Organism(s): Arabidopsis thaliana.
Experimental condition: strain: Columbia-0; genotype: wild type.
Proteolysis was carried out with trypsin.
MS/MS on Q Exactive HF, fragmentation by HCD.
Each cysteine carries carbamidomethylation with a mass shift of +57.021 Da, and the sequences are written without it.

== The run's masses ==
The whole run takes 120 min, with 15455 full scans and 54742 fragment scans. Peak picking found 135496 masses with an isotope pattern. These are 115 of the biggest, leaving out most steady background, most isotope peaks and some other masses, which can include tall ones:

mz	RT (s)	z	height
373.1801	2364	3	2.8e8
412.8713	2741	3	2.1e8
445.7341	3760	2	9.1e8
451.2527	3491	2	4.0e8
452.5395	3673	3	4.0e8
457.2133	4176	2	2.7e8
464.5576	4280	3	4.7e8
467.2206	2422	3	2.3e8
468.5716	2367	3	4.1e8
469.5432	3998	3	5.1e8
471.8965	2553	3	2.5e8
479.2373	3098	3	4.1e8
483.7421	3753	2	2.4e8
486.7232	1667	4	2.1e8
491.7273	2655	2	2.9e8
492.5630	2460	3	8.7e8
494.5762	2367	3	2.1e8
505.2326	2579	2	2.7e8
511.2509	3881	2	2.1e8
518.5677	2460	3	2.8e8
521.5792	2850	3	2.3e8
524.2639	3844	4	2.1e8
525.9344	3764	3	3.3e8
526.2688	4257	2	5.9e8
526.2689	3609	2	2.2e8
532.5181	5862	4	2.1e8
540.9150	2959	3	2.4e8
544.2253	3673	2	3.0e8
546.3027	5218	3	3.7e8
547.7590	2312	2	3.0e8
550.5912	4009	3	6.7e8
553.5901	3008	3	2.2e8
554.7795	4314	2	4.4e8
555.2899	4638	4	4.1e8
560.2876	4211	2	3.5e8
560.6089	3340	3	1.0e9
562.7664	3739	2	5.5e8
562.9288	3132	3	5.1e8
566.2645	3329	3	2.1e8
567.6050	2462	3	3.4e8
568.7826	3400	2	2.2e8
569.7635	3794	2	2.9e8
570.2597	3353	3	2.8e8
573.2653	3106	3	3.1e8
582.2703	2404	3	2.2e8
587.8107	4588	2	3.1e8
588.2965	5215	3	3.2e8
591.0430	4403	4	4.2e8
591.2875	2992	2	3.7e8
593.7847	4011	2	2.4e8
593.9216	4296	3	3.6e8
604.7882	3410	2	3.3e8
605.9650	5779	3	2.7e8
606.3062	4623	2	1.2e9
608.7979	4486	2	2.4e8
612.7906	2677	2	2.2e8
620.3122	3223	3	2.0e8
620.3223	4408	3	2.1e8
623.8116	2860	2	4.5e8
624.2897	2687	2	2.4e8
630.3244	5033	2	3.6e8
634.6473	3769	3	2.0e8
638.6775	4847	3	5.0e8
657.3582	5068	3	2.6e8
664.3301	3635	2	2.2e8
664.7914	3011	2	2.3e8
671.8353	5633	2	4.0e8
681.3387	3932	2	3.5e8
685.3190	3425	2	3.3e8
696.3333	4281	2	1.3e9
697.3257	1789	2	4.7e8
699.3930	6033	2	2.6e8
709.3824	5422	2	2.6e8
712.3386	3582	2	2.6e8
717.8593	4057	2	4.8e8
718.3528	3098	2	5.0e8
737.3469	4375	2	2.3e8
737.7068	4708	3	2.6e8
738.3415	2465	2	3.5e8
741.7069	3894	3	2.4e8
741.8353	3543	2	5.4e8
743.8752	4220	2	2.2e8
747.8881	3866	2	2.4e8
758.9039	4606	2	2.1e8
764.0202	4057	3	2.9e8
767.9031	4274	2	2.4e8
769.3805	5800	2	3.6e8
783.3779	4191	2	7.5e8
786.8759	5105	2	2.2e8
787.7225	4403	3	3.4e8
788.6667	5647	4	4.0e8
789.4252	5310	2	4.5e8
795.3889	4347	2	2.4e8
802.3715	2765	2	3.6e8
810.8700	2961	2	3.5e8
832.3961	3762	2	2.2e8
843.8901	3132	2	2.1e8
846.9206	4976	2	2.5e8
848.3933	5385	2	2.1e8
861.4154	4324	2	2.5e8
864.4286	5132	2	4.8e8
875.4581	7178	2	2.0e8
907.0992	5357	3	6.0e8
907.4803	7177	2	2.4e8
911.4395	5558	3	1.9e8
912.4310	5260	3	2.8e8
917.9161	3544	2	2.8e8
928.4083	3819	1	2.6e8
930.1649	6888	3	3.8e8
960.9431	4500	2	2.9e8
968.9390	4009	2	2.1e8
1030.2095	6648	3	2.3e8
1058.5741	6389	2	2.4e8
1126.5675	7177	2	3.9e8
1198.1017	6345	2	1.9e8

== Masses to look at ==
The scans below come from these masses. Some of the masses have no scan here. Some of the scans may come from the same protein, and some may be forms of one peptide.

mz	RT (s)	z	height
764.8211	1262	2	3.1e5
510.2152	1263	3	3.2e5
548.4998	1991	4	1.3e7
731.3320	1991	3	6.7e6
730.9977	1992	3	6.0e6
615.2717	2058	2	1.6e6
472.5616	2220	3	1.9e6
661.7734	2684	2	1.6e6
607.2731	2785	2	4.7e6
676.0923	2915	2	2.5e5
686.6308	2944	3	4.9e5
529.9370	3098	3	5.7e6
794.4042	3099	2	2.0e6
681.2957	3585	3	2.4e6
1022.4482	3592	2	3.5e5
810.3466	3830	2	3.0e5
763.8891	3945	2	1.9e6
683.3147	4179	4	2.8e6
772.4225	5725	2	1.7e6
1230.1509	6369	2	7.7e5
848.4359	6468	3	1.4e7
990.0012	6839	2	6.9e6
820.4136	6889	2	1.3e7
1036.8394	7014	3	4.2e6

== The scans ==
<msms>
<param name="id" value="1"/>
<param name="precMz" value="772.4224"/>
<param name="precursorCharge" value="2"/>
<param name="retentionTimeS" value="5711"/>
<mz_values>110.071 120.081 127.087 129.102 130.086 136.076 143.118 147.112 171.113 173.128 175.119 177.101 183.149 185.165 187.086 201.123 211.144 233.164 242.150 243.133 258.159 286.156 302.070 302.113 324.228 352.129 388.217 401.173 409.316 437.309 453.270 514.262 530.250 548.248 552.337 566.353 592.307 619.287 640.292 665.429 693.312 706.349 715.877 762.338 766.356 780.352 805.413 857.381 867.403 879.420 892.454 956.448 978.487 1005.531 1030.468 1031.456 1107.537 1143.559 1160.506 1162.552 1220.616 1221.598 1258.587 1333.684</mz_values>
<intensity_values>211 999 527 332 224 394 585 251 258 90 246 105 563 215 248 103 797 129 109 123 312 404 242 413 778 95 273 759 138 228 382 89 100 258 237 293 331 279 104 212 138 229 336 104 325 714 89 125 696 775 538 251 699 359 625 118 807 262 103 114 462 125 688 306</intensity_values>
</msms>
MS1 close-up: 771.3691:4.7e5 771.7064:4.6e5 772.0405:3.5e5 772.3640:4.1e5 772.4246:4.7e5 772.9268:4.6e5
Assignments: {"y1": 175.119, "y4": 530.250, "y5": 693.312, "y6": 780.352, "y7": 879.420, "y8": 978.487, "y9": 1107.537, "y10": 1220.616, "y11": 1333.684, "y12^2": 715.877, "b2": 211.144, "b3": 324.228, "b4": 437.309, "b5": 566.353, "b6": 665.429, "y2-H2O": 286.156, "y6-H2O": 762.338, "a2": 183.149, "a4": 409.316, "internal-PLLE": 453.270, "internal-PLLEV": 552.337, "Imm-Y": 136.076}
ID: LPLLEVVSYEPER (secure)

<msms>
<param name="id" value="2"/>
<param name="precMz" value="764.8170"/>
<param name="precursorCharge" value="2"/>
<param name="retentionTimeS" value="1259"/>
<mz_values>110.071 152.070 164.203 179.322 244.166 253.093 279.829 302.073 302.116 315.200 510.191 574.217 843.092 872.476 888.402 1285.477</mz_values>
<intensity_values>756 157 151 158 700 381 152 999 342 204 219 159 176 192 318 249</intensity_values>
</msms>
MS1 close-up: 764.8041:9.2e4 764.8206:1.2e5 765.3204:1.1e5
Assignments: {"y2": 244.166, "y3": 315.200, "y10": 888.402, "b2": 253.093, "b4": 510.191, "b13": 1285.477, "Imm-H": 110.071}
ID: HDEQMAGSGEGDAPK (probable)

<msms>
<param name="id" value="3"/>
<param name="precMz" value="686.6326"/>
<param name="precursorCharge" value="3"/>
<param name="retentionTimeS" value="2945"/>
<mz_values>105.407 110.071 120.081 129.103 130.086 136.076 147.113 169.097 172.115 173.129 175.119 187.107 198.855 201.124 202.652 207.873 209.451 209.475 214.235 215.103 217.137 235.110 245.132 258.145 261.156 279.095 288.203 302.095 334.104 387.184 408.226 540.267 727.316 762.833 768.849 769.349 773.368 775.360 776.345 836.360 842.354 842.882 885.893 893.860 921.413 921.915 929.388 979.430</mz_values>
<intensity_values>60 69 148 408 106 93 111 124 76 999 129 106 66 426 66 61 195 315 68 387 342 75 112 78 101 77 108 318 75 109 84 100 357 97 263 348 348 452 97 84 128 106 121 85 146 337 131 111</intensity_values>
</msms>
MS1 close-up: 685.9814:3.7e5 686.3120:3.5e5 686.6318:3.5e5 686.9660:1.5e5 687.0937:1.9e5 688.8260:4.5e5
Assignments: {"y1": 147.113, "y2": 261.156, "y12^2": 727.316, "y13^2": 762.833, "y14^2": 836.360, "y15^2": 893.860, "y16^2": 929.388, "b2": 201.124, "b4": 387.184, "y1-H2O": 129.103, "y1-NH3": 130.086, "a2": 173.129, "internal-ADM[Oxidation]": 334.104, "Imm-Y": 136.076}
ID: SLADM[Oxidation]APDEAAKYCEENK (probable)

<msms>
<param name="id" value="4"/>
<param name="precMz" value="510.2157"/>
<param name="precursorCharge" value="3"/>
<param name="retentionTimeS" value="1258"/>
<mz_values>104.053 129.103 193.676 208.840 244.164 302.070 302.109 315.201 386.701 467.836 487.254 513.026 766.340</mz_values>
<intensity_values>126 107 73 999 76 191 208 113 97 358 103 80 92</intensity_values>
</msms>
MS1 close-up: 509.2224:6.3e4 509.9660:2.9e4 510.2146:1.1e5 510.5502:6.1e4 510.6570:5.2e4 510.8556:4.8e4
Assignments: {"y2": 244.164, "y3": 315.201, "y5": 487.254, "y1-H2O": 129.103, "Imm-M": 104.053}
ID: HDEQMAGSGEGDAPK (uncertain)

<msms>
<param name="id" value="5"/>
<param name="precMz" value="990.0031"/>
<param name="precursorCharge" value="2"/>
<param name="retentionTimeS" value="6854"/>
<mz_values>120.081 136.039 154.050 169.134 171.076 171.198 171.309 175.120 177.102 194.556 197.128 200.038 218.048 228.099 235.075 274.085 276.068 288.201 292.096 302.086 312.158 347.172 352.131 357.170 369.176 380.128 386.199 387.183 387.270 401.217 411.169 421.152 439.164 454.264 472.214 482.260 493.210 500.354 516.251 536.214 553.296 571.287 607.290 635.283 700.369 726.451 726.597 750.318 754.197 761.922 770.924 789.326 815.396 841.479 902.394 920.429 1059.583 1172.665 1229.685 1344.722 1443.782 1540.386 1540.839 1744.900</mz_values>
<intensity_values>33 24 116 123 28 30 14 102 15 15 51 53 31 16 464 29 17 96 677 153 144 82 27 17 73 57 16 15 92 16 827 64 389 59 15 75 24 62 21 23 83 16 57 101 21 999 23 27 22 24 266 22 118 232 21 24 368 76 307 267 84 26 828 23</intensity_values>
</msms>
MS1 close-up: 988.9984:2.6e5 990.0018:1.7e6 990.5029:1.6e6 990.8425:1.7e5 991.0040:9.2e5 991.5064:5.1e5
Assignments: {"y1": 175.120, "y2": 288.201, "y3": 387.270, "y4": 500.354, "y6": 726.451, "y7": 841.479, "y9": 1059.583, "y10": 1172.665, "y11": 1229.685, "y12": 1344.722, "y13": 1443.782, "y14": 1540.839, "y14^2": 770.924, "y16": 1744.900, "b2": 235.075, "b3": 292.096, "b4": 439.164, "b5": 536.214, "b6": 635.283, "b7": 750.318, "b9": 920.429, "y14-H2O^2": 761.922, "b2-CH4SO": 171.076, "b3-CH4SO": 228.099, "b3-H2O": 274.085, "b4-H2O": 421.152, "b6-CH4SO": 571.287, "b8-H2O": 789.326, "b9-H2O": 902.394, "a4": 411.169, "a6": 607.290, "internal-PV-CO": 169.134, "internal-PV": 197.128, "internal-PVD": 312.158, "internal-M[Oxidation]GF": 352.131, "internal-PVDG": 369.176, "internal-GFPV": 401.217, "internal-PVDGL": 482.260, "internal-PVDGLA": 553.296, "Imm-F": 120.081}
ID: SM[Oxidation]GFPVDGLAFDPELVIR (secure)

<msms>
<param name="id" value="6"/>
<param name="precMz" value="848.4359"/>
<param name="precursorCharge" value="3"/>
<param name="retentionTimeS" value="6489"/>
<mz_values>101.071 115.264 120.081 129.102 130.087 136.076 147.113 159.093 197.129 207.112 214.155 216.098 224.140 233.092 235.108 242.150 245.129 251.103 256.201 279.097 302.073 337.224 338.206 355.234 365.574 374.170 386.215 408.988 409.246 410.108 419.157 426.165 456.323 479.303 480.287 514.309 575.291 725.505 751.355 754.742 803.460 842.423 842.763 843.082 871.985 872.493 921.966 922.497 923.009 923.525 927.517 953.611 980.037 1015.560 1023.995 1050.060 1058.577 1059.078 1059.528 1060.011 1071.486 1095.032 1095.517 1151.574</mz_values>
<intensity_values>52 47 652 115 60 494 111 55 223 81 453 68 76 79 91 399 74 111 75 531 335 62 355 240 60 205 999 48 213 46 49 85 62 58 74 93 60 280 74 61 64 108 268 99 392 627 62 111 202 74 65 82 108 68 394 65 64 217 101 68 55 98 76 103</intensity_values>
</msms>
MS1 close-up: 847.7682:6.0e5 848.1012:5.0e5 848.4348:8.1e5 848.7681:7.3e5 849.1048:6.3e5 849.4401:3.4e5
Assignments: {"y4": 386.215, "y5": 514.309, "y8": 927.517, "y13^2": 751.355, "y18^2": 1023.995, "y20^2": 1095.032, "y21^2": 1151.574, "b2": 242.150, "b3": 355.234, "b2-H2O": 224.140, "b3-H2O": 337.224, "b3-NH3": 338.206, "b4-NH3": 409.246, "b5-H2O": 479.303, "b5-NH3": 480.287, "a1": 101.071, "a2": 214.155, "precursor-H2O^3": 842.423, "precursor-NH3^3": 842.763, "Imm-F": 120.081, "Imm-W": 159.093}
ID: QLLAAGFDLLSENEDWNLKPGGR (probable)

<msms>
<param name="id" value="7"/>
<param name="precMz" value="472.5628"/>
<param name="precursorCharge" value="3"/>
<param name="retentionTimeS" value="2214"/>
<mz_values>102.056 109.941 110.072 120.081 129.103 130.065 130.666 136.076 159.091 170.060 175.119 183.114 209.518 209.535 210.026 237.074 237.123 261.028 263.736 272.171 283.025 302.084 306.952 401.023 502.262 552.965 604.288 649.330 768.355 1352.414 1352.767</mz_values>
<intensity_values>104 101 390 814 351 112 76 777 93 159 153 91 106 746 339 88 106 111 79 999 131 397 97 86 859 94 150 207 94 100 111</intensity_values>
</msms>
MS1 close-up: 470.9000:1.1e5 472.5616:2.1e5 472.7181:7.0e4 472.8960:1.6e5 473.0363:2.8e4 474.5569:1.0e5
Assignments: {"y1": 175.119, "y2": 272.171, "y4": 502.262, "y5": 649.330, "b5": 604.288, "Imm-E": 102.056, "Imm-H": 110.072, "Imm-F": 120.081, "Imm-Y": 136.076}
ID: LHHSEYFTEPR (secure)

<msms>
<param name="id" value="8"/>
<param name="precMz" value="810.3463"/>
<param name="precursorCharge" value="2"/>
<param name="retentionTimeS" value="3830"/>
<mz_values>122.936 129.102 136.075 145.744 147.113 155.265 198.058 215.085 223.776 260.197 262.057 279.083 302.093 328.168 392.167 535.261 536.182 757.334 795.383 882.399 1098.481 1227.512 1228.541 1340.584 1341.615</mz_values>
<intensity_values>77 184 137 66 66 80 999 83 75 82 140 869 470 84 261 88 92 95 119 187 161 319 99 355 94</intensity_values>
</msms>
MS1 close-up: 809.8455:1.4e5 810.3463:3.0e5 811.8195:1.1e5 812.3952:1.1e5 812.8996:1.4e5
Assignments: {"y1": 147.113, "y2": 260.197, "y4": 535.261, "y6": 795.383, "y7": 882.399, "y9": 1098.481, "y10": 1227.512, "y11": 1340.584, "b2": 279.083, "b3": 392.167, "y1-H2O": 129.102, "b2-CH4SO": 215.085, "b3-CH4SO": 328.168, "internal-PYCD": 536.182, "Imm-Y": 136.075}
ID: MM[Oxidation]IETDSPYCDIK selected as M+1 (probable); alternatively M[Oxidation]MIETDSPYCDIK selected as M+1 (outside chance)

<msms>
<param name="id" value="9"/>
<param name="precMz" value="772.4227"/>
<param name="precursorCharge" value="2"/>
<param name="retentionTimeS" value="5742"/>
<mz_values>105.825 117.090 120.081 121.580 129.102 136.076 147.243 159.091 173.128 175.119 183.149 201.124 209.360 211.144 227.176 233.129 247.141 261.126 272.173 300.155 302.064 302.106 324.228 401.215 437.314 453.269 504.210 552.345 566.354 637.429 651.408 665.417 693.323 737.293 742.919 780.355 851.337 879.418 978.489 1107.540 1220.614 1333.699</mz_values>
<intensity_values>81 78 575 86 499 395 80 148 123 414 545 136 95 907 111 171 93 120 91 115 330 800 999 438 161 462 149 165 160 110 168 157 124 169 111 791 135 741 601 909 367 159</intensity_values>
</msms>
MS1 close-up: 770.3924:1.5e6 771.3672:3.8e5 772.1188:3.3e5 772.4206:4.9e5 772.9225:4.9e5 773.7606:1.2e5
Same precursor as scan 1. The peaks in common include that scan's y1, y5, y6, y7, y8, y9, y10 and y11.
Assignments: {"y1": 175.119, "y3": 401.215, "y5": 693.323, "y6": 780.355, "y7": 879.418, "y8": 978.489, "y9": 1107.540, "y10": 1220.614, "y11": 1333.699, "b2": 211.144, "b3": 324.228, "b4": 437.314, "b5": 566.354, "b6": 665.417, "a2": 183.149, "a6": 637.429, "internal-LL": 227.176, "internal-PLLE": 453.269, "internal-PLLEVV": 651.408, "Imm-Y": 136.076}
ID: LPLLEVVSYEPER (secure)

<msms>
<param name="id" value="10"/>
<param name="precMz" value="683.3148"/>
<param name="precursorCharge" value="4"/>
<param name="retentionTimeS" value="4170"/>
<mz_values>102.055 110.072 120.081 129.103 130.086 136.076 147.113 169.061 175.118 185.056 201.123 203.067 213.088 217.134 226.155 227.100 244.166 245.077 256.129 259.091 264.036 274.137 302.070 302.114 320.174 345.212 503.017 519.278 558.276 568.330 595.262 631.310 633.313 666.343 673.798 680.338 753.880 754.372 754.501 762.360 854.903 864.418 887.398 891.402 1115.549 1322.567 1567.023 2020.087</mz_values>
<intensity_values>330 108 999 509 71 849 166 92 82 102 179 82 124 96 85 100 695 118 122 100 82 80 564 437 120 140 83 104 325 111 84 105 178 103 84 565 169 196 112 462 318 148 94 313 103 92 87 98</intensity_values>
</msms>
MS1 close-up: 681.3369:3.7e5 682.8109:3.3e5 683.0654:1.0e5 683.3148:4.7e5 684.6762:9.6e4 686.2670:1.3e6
Assignments: {"y1": 147.113, "y2": 244.166, "y3": 345.212, "y5": 519.278, "y6": 633.313, "y7": 762.360, "y8": 891.402, "b2": 320.174, "b10": 1115.549, "b10^2": 558.276, "b12^2": 680.338, "b13^2": 753.880, "b15^2": 854.903, "y1-H2O": 129.103, "y1-NH3": 130.086, "y2-H2O": 226.155, "internal-SD-H2O": 185.056, "internal-SD": 203.067, "internal-DE": 245.077, "internal-EE": 259.091, "Imm-E": 102.055, "Imm-F": 120.081, "Imm-Y": 136.076}
ID: YRPSDDGPKVPFFSDEEENSSTPK selected as M+2 (secure)

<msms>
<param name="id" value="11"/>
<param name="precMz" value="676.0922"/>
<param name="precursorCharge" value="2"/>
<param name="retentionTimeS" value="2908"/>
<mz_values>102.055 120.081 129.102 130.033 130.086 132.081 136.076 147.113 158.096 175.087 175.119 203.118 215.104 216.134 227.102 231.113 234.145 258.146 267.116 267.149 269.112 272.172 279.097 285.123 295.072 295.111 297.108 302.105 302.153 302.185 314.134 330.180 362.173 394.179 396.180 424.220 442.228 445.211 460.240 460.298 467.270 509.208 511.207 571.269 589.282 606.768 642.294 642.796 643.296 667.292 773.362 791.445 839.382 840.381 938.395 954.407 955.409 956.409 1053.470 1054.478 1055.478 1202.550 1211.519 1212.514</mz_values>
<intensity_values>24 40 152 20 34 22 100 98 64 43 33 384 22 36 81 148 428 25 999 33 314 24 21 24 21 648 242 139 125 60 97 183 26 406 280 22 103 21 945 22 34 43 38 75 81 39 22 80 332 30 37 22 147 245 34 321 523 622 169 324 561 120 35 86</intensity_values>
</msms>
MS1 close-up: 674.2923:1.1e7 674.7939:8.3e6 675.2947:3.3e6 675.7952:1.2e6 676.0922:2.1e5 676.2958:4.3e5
Assignments: none
ID: no reliable match

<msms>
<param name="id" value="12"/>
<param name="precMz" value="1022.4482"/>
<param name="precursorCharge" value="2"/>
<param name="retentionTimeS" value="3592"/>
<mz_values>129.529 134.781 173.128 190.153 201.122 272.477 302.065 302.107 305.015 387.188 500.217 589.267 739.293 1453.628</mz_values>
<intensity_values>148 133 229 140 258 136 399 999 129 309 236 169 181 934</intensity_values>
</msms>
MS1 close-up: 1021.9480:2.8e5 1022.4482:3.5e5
Assignments: {"y12": 1453.628, "b2": 201.122, "b4": 387.188, "b6": 589.267, "b5-H2O": 500.217, "a2": 173.128}
ID: SLADMAPDEAAKYCEENK selected as M+2 (uncertain)

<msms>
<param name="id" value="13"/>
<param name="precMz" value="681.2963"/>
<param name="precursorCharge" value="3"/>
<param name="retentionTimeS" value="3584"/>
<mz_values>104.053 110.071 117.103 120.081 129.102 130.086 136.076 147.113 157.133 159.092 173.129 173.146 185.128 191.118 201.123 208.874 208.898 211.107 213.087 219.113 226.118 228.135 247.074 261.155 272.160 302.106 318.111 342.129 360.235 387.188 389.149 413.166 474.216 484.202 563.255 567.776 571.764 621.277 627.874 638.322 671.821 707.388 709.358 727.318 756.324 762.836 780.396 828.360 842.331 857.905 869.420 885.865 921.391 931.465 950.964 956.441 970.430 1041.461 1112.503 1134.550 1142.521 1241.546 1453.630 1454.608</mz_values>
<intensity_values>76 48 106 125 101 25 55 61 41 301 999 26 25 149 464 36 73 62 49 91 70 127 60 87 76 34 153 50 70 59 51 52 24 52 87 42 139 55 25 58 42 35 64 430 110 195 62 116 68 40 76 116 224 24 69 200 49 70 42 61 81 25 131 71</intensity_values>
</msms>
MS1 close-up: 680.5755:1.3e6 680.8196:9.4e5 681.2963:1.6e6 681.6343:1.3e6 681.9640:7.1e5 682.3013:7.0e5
Against scan 3, the neutral mass is about 16.01 Da lighter. Recurring here: scan 3's b2, b4, y1, y2, y12^2 and y13^2. Moved by the same mass, divided by the ion's charge: that scan's y14^2 to 828.360, y15^2 to 885.865, y16^2 to 921.391.
Assignments: {"y1": 147.113, "y2": 261.155, "y6": 842.331, "y7": 970.430, "y8": 1041.461, "y9": 1112.503, "y10": 1241.546, "y10^2": 621.277, "y12": 1453.630, "y12^2": 727.318, "y13^2": 762.836, "y14^2": 828.360, "y15^2": 885.865, "y16^2": 921.391, "b2": 201.123, "b3": 272.160, "b4": 387.188, "y1-H2O": 129.102, "y1-NH3": 130.086, "a2": 173.129, "internal-LA-CO": 157.133, "internal-LA": 185.128, "internal-PD": 213.087, "internal-DM": 247.074, "internal-ADM": 318.111, "internal-PDE": 342.129, "internal-ADMA": 389.149, "internal-APDE": 413.166, "internal-PDEAA": 484.202, "Imm-M": 104.053, "Imm-Y": 136.076}
ID: SLADMAPDEAAKYCEENK (secure)
Probably mixed in: VQESNNFSVVDHVEPQEAAYDGRK (4+, m/z 680.32): b2 228.135, y3 360.235, y5 638.322, y6 709.358, y7 780.396, y10 1134.550

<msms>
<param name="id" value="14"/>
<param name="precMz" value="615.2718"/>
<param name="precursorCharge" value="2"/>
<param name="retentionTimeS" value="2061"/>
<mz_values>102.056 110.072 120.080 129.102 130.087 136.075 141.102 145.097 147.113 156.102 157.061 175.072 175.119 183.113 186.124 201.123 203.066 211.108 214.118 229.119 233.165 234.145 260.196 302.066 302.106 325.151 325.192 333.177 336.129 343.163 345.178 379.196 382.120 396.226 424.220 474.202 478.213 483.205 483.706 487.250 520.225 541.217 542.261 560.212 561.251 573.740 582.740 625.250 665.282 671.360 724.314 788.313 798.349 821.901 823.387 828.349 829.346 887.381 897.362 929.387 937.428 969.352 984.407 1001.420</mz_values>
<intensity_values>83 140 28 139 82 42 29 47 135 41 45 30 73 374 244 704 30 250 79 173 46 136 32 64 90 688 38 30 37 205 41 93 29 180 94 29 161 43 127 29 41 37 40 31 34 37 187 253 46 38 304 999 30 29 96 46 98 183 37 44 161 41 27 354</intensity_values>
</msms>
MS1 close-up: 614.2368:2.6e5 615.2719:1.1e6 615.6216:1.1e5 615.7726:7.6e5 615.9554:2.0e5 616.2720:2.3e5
Assignments: {"y1": 147.113, "y2": 234.145, "y4": 478.213, "y5": 625.250, "y6": 788.313, "y7": 887.381, "y8": 1001.420, "b2": 229.119, "b3": 343.163, "y1-H2O": 129.102, "y1-NH3": 130.087, "y3-H2O": 345.178, "y5-CH4SO": 561.251, "y6-CH4SO": 724.314, "y7-CH4SO": 823.387, "y8-CH4SO": 937.428, "y8-NH3": 984.407, "b2-H2O": 211.108, "b3-H2O": 325.151, "b4-H2O": 424.220, "a1": 102.056, "a2": 201.123, "internal-VN-CO": 186.124, "internal-VN": 214.118, "Imm-Y": 136.075}
ID: EVNVYM[Oxidation]DESK (secure)

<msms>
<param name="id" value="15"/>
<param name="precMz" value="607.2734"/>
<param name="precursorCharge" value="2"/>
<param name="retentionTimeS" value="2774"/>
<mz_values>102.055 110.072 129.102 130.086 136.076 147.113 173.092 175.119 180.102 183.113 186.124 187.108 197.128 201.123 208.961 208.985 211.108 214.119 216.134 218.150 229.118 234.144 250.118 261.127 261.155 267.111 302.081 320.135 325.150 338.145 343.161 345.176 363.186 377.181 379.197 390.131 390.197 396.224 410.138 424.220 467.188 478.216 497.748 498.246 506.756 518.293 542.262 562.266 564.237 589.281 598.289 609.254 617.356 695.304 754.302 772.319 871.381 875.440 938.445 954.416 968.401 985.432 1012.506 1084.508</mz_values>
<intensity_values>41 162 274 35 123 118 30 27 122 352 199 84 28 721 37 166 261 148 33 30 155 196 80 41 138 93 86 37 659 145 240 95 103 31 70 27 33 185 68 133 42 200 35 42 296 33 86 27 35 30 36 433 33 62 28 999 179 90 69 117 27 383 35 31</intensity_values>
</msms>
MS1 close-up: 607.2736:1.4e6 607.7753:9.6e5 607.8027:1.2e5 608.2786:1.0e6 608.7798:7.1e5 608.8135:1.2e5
Compared with scan 14, this peptide measures about 16.00 Da lighter. Recurring here: that scan's b2, b3, y1, y2 and y4. Moved by the same mass: scan 14's y5 to 609.254, y6 to 772.319, y7 to 871.381, y8 to 985.432.
Assignments: {"y1": 147.113, "y2": 234.144, "y3": 363.186, "y4": 478.216, "y5": 609.254, "y6": 772.319, "y7": 871.381, "y8": 985.432, "y9": 1084.508, "b2": 229.118, "b3": 343.161, "y1-H2O": 129.102, "y1-NH3": 130.086, "y2-H2O": 216.134, "y3-H2O": 345.176, "y6-H2O": 754.302, "y8-NH3": 968.401, "b2-H2O": 211.108, "b3-H2O": 325.150, "b4-H2O": 424.220, "a1": 102.055, "a2": 201.123, "internal-VN-CO": 186.124, "internal-VN": 214.119, "internal-NVY": 377.181, "internal-YMD": 410.138, "Imm-Y": 136.076}
ID: EVNVYMDESK (secure)

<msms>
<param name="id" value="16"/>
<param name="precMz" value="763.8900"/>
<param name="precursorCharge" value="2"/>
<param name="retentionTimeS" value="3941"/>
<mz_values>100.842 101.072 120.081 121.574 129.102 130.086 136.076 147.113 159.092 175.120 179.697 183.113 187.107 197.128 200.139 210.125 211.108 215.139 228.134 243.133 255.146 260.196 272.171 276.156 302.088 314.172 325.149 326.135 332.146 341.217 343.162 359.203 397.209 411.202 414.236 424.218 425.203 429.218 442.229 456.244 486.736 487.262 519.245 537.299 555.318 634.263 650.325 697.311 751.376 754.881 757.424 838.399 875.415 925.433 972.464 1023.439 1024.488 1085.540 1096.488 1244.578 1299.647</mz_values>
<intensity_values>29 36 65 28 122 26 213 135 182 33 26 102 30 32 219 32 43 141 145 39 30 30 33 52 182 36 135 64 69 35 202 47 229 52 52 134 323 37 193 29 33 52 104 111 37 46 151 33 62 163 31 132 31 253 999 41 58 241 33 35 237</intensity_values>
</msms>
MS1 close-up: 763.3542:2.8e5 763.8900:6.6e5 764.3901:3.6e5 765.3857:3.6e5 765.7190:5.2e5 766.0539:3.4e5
Assignments: {"y1": 147.113, "y2": 276.156, "y4": 519.245, "y5": 634.263, "y7": 875.415, "y8": 972.464, "y8^2": 486.736, "y9": 1085.540, "y11": 1299.647, "y11^2": 650.325, "b2": 228.134, "b3": 343.162, "b4": 442.229, "b5": 555.318, "y1-H2O": 129.102, "y1-NH3": 130.086, "b2-H2O": 210.125, "b2-NH3": 211.108, "b3-H2O": 325.149, "b3-NH3": 326.135, "b4-H2O": 424.218, "b4-NH3": 425.203, "b5-H2O": 537.299, "a1": 101.072, "a2": 200.139, "a4": 414.236, "precursor-H2O^2": 754.881, "internal-VDV": 314.172, "internal-PLQDQD": 697.311}
ID: QVDVLPLQDQDEK (secure)

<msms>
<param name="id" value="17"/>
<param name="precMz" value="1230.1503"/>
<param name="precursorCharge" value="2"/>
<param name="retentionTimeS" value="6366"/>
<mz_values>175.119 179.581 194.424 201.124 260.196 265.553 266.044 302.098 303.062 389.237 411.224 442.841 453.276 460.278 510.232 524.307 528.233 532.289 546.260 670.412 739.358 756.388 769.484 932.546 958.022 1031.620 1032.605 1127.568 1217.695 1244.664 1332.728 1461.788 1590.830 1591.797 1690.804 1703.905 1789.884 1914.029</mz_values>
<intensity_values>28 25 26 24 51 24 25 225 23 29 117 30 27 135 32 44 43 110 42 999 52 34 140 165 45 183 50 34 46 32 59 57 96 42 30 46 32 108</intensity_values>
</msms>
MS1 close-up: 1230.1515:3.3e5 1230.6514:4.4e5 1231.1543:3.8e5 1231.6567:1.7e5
Assignments: {"y2": 260.196, "y3": 389.237, "y4": 460.278, "y6": 670.412, "y7": 769.484, "y8": 932.546, "y9": 1031.620, "y11": 1217.695, "y12": 1332.728, "y13": 1461.788, "y14": 1590.830, "y15": 1703.905, "y17": 1914.029, "b6": 546.260, "b8": 756.388, "b11": 1127.568, "b16": 1690.804, "b17": 1789.884, "b6-H2O": 528.233, "b8-NH3": 739.358, "internal-PIAE": 411.224, "internal-PIAEI": 524.307}
ID: LGNSSSPLLEEDSVVYVPIAEIK (secure)

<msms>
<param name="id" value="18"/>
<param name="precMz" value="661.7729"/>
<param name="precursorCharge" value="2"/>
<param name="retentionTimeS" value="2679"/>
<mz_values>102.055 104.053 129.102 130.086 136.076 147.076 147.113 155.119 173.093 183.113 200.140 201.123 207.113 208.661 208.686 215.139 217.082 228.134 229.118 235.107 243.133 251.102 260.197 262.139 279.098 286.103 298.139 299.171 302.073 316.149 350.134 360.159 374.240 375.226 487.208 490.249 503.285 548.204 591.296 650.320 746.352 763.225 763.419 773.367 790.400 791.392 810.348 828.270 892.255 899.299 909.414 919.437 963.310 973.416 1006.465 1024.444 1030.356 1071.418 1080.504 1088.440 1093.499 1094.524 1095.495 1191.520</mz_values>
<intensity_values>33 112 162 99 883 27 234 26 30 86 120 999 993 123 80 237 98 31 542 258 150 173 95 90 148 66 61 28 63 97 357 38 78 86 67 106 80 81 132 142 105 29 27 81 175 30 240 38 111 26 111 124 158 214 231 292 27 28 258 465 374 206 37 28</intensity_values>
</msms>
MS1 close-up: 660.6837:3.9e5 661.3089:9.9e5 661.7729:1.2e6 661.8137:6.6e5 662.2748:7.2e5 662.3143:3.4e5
Assignments: {"y1": 147.113, "y2": 260.197, "y3": 374.240, "y4": 503.285, "y5": 650.320, "y6": 810.348, "y7": 973.416, "y7^2": 487.208, "y8": 1088.440, "b2": 235.107, "b3": 350.134, "y1-H2O": 129.102, "y1-NH3": 130.086, "y6-CH4SO": 746.352, "y7-CH4SO": 909.414, "y8-CH4SO": 1024.444, "y8-NH3": 1071.418, "a2": 207.113, "internal-NL-CO": 200.140, "internal-NL": 228.134, "internal-YD-CO": 251.102, "internal-YD": 279.098, "Imm-E": 102.055, "Imm-M": 104.053, "Imm-Y": 136.076}
ID: AYDYCM[Oxidation]ENLK (secure)

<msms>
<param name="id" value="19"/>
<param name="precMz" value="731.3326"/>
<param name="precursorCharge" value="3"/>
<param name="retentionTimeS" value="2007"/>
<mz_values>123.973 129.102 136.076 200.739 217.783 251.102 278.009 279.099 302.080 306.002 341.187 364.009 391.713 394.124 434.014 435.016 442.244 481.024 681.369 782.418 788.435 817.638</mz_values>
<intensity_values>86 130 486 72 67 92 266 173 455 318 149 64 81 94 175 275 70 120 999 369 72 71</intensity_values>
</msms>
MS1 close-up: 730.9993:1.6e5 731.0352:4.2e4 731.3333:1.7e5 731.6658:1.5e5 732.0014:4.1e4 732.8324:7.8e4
Assignments: {"y4": 442.244, "y7": 681.369, "y7^2": 341.187, "y8": 782.418, "y8^2": 391.713, "b2": 279.099, "b3": 394.124, "y1-H2O": 129.102, "a2": 251.102, "Imm-Y": 136.076}
ID: YDDSDDASKDPSITPAASAHK selected as M+1 (probable)

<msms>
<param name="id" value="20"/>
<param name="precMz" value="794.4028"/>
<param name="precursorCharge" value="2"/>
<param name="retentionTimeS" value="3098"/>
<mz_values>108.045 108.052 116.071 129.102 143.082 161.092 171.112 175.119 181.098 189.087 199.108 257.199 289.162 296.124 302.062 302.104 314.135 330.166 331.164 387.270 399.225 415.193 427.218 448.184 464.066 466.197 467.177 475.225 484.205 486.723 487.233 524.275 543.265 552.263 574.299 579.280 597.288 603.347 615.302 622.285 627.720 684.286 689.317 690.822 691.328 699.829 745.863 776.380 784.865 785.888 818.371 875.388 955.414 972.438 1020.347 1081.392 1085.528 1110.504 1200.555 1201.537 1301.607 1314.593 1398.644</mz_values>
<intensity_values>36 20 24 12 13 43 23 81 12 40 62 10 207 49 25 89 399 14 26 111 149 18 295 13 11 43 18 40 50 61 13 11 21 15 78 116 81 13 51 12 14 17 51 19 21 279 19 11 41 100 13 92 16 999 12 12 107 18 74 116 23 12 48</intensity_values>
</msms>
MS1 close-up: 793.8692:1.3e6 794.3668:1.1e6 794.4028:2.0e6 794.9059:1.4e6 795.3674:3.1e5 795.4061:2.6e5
Assignments: {"y1": 175.119, "y3": 387.270, "y5": 603.347, "b3": 415.193, "b10": 1201.537, "b11": 1314.593, "precursor-NH3^2": 785.888}
ID: REELEAQETDLVR (probable)

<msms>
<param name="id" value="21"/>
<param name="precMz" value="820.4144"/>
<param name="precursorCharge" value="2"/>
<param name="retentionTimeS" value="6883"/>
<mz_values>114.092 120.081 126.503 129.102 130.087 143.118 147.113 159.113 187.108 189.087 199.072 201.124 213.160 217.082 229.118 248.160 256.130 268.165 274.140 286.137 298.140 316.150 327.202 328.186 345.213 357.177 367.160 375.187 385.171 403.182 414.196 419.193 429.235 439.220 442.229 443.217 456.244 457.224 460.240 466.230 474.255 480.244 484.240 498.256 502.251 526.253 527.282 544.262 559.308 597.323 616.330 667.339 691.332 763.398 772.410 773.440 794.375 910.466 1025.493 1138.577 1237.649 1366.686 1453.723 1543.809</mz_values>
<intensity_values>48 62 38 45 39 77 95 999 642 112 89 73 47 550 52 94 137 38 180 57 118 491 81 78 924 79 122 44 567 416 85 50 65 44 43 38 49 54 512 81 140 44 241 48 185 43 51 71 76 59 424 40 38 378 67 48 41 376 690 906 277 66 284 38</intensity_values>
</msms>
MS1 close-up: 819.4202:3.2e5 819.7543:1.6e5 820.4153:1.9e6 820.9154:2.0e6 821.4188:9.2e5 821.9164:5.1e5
Assignments: {"y1": 147.113, "y2": 248.160, "y3": 345.213, "y4": 460.240, "y5": 559.308, "y6": 616.330, "y7": 763.398, "y8": 910.466, "y9": 1025.493, "y10": 1138.577, "y11": 1237.649, "y12": 1366.686, "y13": 1453.723, "b2": 187.108, "b3": 274.140, "b4": 403.182, "b5": 502.251, "y1-H2O": 129.102, "y1-NH3": 130.087, "y3-H2O": 327.202, "y3-NH3": 328.186, "y4-H2O": 442.229, "y4-NH3": 443.217, "b3-H2O": 256.130, "b4-H2O": 385.171, "b5-H2O": 484.240, "b6-H2O": 597.323, "a2": 159.113, "a4": 375.187, "a5": 474.255, "internal-SE-CO": 189.087, "internal-SE-H2O": 199.072, "internal-EV-CO": 201.124, "internal-VL": 213.160, "internal-SE": 217.082, "internal-EV": 229.118, "internal-VSE-H2O": 298.140, "internal-VSE": 316.150, "internal-FGVD": 419.193, "internal-SEVL": 429.235, "Imm-F": 120.081}
ID: SVSEVLDFFGVDPTK (secure)

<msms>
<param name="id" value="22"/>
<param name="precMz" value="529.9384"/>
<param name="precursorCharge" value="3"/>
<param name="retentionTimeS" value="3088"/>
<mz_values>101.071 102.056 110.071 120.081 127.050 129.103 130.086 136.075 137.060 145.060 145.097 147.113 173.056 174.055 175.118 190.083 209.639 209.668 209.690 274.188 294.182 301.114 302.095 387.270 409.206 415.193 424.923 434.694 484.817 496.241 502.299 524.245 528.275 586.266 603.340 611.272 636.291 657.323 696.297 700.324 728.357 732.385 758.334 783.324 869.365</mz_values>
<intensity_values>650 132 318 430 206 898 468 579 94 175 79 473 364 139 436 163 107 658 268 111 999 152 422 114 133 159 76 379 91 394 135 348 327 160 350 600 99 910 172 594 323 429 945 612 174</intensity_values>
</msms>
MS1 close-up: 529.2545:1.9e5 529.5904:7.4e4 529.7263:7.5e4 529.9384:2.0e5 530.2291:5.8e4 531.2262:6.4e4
The same neutral mass as scan 20, at another charge and at about the same time. Recurring here: that scan's b3, y1, y3 and y5.
Assignments: {"y1": 175.118, "y2": 274.188, "y3": 387.270, "y4": 502.299, "y5": 603.340, "y6": 732.385, "b3": 415.193, "b4": 528.275, "b5": 657.323, "b6": 728.357, "Imm-Q": 101.071, "Imm-E": 102.056}
ID: REELEAQETDLVR (secure)
Probably mixed in: GDQFDSDFK (2+, m/z 529.72): y1 147.113, b2 173.056, y2 294.182, b3 301.114, y3 409.206, y4 496.241, y6 758.334

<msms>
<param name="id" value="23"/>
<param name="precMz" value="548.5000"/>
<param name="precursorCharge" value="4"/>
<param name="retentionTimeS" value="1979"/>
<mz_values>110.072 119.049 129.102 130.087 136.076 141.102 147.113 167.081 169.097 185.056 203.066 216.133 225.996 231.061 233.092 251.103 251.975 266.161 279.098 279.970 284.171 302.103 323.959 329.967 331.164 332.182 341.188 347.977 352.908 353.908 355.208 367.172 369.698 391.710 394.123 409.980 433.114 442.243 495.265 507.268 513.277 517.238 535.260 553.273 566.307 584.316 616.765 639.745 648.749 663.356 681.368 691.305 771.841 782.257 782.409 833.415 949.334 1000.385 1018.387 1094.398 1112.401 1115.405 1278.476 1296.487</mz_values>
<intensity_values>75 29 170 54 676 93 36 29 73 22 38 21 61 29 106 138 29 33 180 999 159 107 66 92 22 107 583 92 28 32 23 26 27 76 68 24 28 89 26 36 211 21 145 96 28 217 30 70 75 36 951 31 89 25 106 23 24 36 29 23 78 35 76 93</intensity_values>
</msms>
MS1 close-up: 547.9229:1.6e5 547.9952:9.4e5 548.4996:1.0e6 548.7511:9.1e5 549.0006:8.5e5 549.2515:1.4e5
Assignments: {"y1": 147.113, "y2": 284.171, "y3": 355.208, "y4": 442.243, "y5": 513.277, "y6": 584.316, "y7": 681.368, "y7^2": 341.188, "y8": 782.409, "y8^2": 391.710, "b2": 279.098, "b3": 394.123, "b7": 782.257, "b10": 1112.401, "b12": 1296.487, "b12^2": 648.749, "y1-H2O": 129.102, "y1-NH3": 130.087, "y2-H2O": 266.161, "y5-H2O": 495.265, "y6-H2O": 566.307, "y7-H2O": 663.356, "y7-H2O^2": 332.182, "b10-H2O": 1094.398, "b12-H2O": 1278.476, "b12-H2O^2": 639.745, "a2": 251.103, "internal-PA-CO": 141.102, "internal-PA": 169.097, "internal-DS-H2O": 185.056, "internal-DS": 203.066, "internal-SK": 216.133, "internal-DD": 231.061, "internal-ASAH": 367.172, "internal-PAASAH": 535.260, "Imm-H": 110.072, "Imm-Y": 136.076}
ID: YDDSDDASKDPSITPAASAHK (secure)

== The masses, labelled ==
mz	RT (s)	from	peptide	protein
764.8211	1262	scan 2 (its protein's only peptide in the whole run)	HDEQMAGSGEGDAPK	F13G24.180 (rests on one peptide)
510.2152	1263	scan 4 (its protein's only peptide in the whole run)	HDEQMAGSGEGDAPK (uncertain)	F13G24.180, if the peptide is right (rests on one peptide)
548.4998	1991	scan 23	YDDSDDASKDPSITPAASAHK	DNAJ heat shock N-terminal domain-containing protein (A0A1P8AM23)
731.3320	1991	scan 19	YDDSDDASKDPSITPAASAHK selected as M+1	DNAJ heat shock N-terminal domain-containing protein (A0A1P8AM23)
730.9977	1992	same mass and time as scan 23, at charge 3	YDDSDDASKDPSITPAASAHK	DNAJ heat shock N-terminal domain-containing protein (A0A1P8AM23)
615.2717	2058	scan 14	EVNVYM[Oxidation]DESK	NUP98B
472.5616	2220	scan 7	LHHSEYFTEPR	NUP98B
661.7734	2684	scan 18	AYDYCM[Oxidation]ENLK	K19E20.8
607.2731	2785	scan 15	EVNVYMDESK	NUP98B
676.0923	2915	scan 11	no label	-
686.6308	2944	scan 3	SLADM[Oxidation]APDEAAKYCEENK	YchF1
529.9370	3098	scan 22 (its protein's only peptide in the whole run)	REELEAQETDLVR	Phospholipase-like protein (PEARLI 4) family protein (A0A5S9XYT3) (rests on one peptide)
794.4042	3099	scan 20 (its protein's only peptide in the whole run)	REELEAQETDLVR	Phospholipase-like protein (PEARLI 4) family protein (A0A5S9XYT3) (rests on one peptide)
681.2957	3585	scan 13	SLADMAPDEAAKYCEENK	YchF1
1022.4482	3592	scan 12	SLADMAPDEAAKYCEENK selected as M+2 (uncertain)	YchF1, if the peptide is right
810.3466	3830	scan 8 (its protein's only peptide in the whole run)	MM[Oxidation]IETDSPYCDIK selected as M+1 (site uncertain)	TatD related DNase (A0A654FF54) (rests on one peptide)
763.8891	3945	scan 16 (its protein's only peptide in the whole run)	QVDVLPLQDQDEK	RING-type domain-containing protein (A0A5S9Y3J0) (rests on one peptide)
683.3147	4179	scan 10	YRPSDDGPKVPFFSDEEENSSTPK selected as M+2	NUP98B
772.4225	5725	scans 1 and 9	LPLLEVVSYEPER	DNAJ heat shock N-terminal domain-containing protein (A0A1P8AM23)
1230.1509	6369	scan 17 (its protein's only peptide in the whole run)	LGNSSSPLLEEDSVVYVPIAEIK	PRH (rests on one peptide)
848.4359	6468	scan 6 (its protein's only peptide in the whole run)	QLLAAGFDLLSENEDWNLKPGGR	aspartyl aminopeptidase (A0A7G2F5U0) (rests on one peptide)
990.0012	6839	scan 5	SM[Oxidation]GFPVDGLAFDPELVIR	K19E20.8
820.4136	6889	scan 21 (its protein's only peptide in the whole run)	SVSEVLDFFGVDPTK	ECA3 (rests on one peptide)
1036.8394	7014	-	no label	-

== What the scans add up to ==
- Scans 1, 9, 19 and 23: 2 peptides of DNAJ heat shock N-terminal domain-containing protein (At1g18700, A0A1P8AM23). These scans cover residues 168-180 and 471-491 of its 738 residues.
- Scans 5 and 18: 2 peptides of Uncharacterized protein At5g48960; K19E20.8 (K19E20.8, Q8W4J4). These scans cover residues 199-226 of its 642 residues.
- Scans 7, 10, 14 and 15: 3 peptides of Nuclear pore complex protein NUP98B (NUP98B, F4ID16). These scans cover residues 719-742, 842-852 and 906-915 of its 997 residues.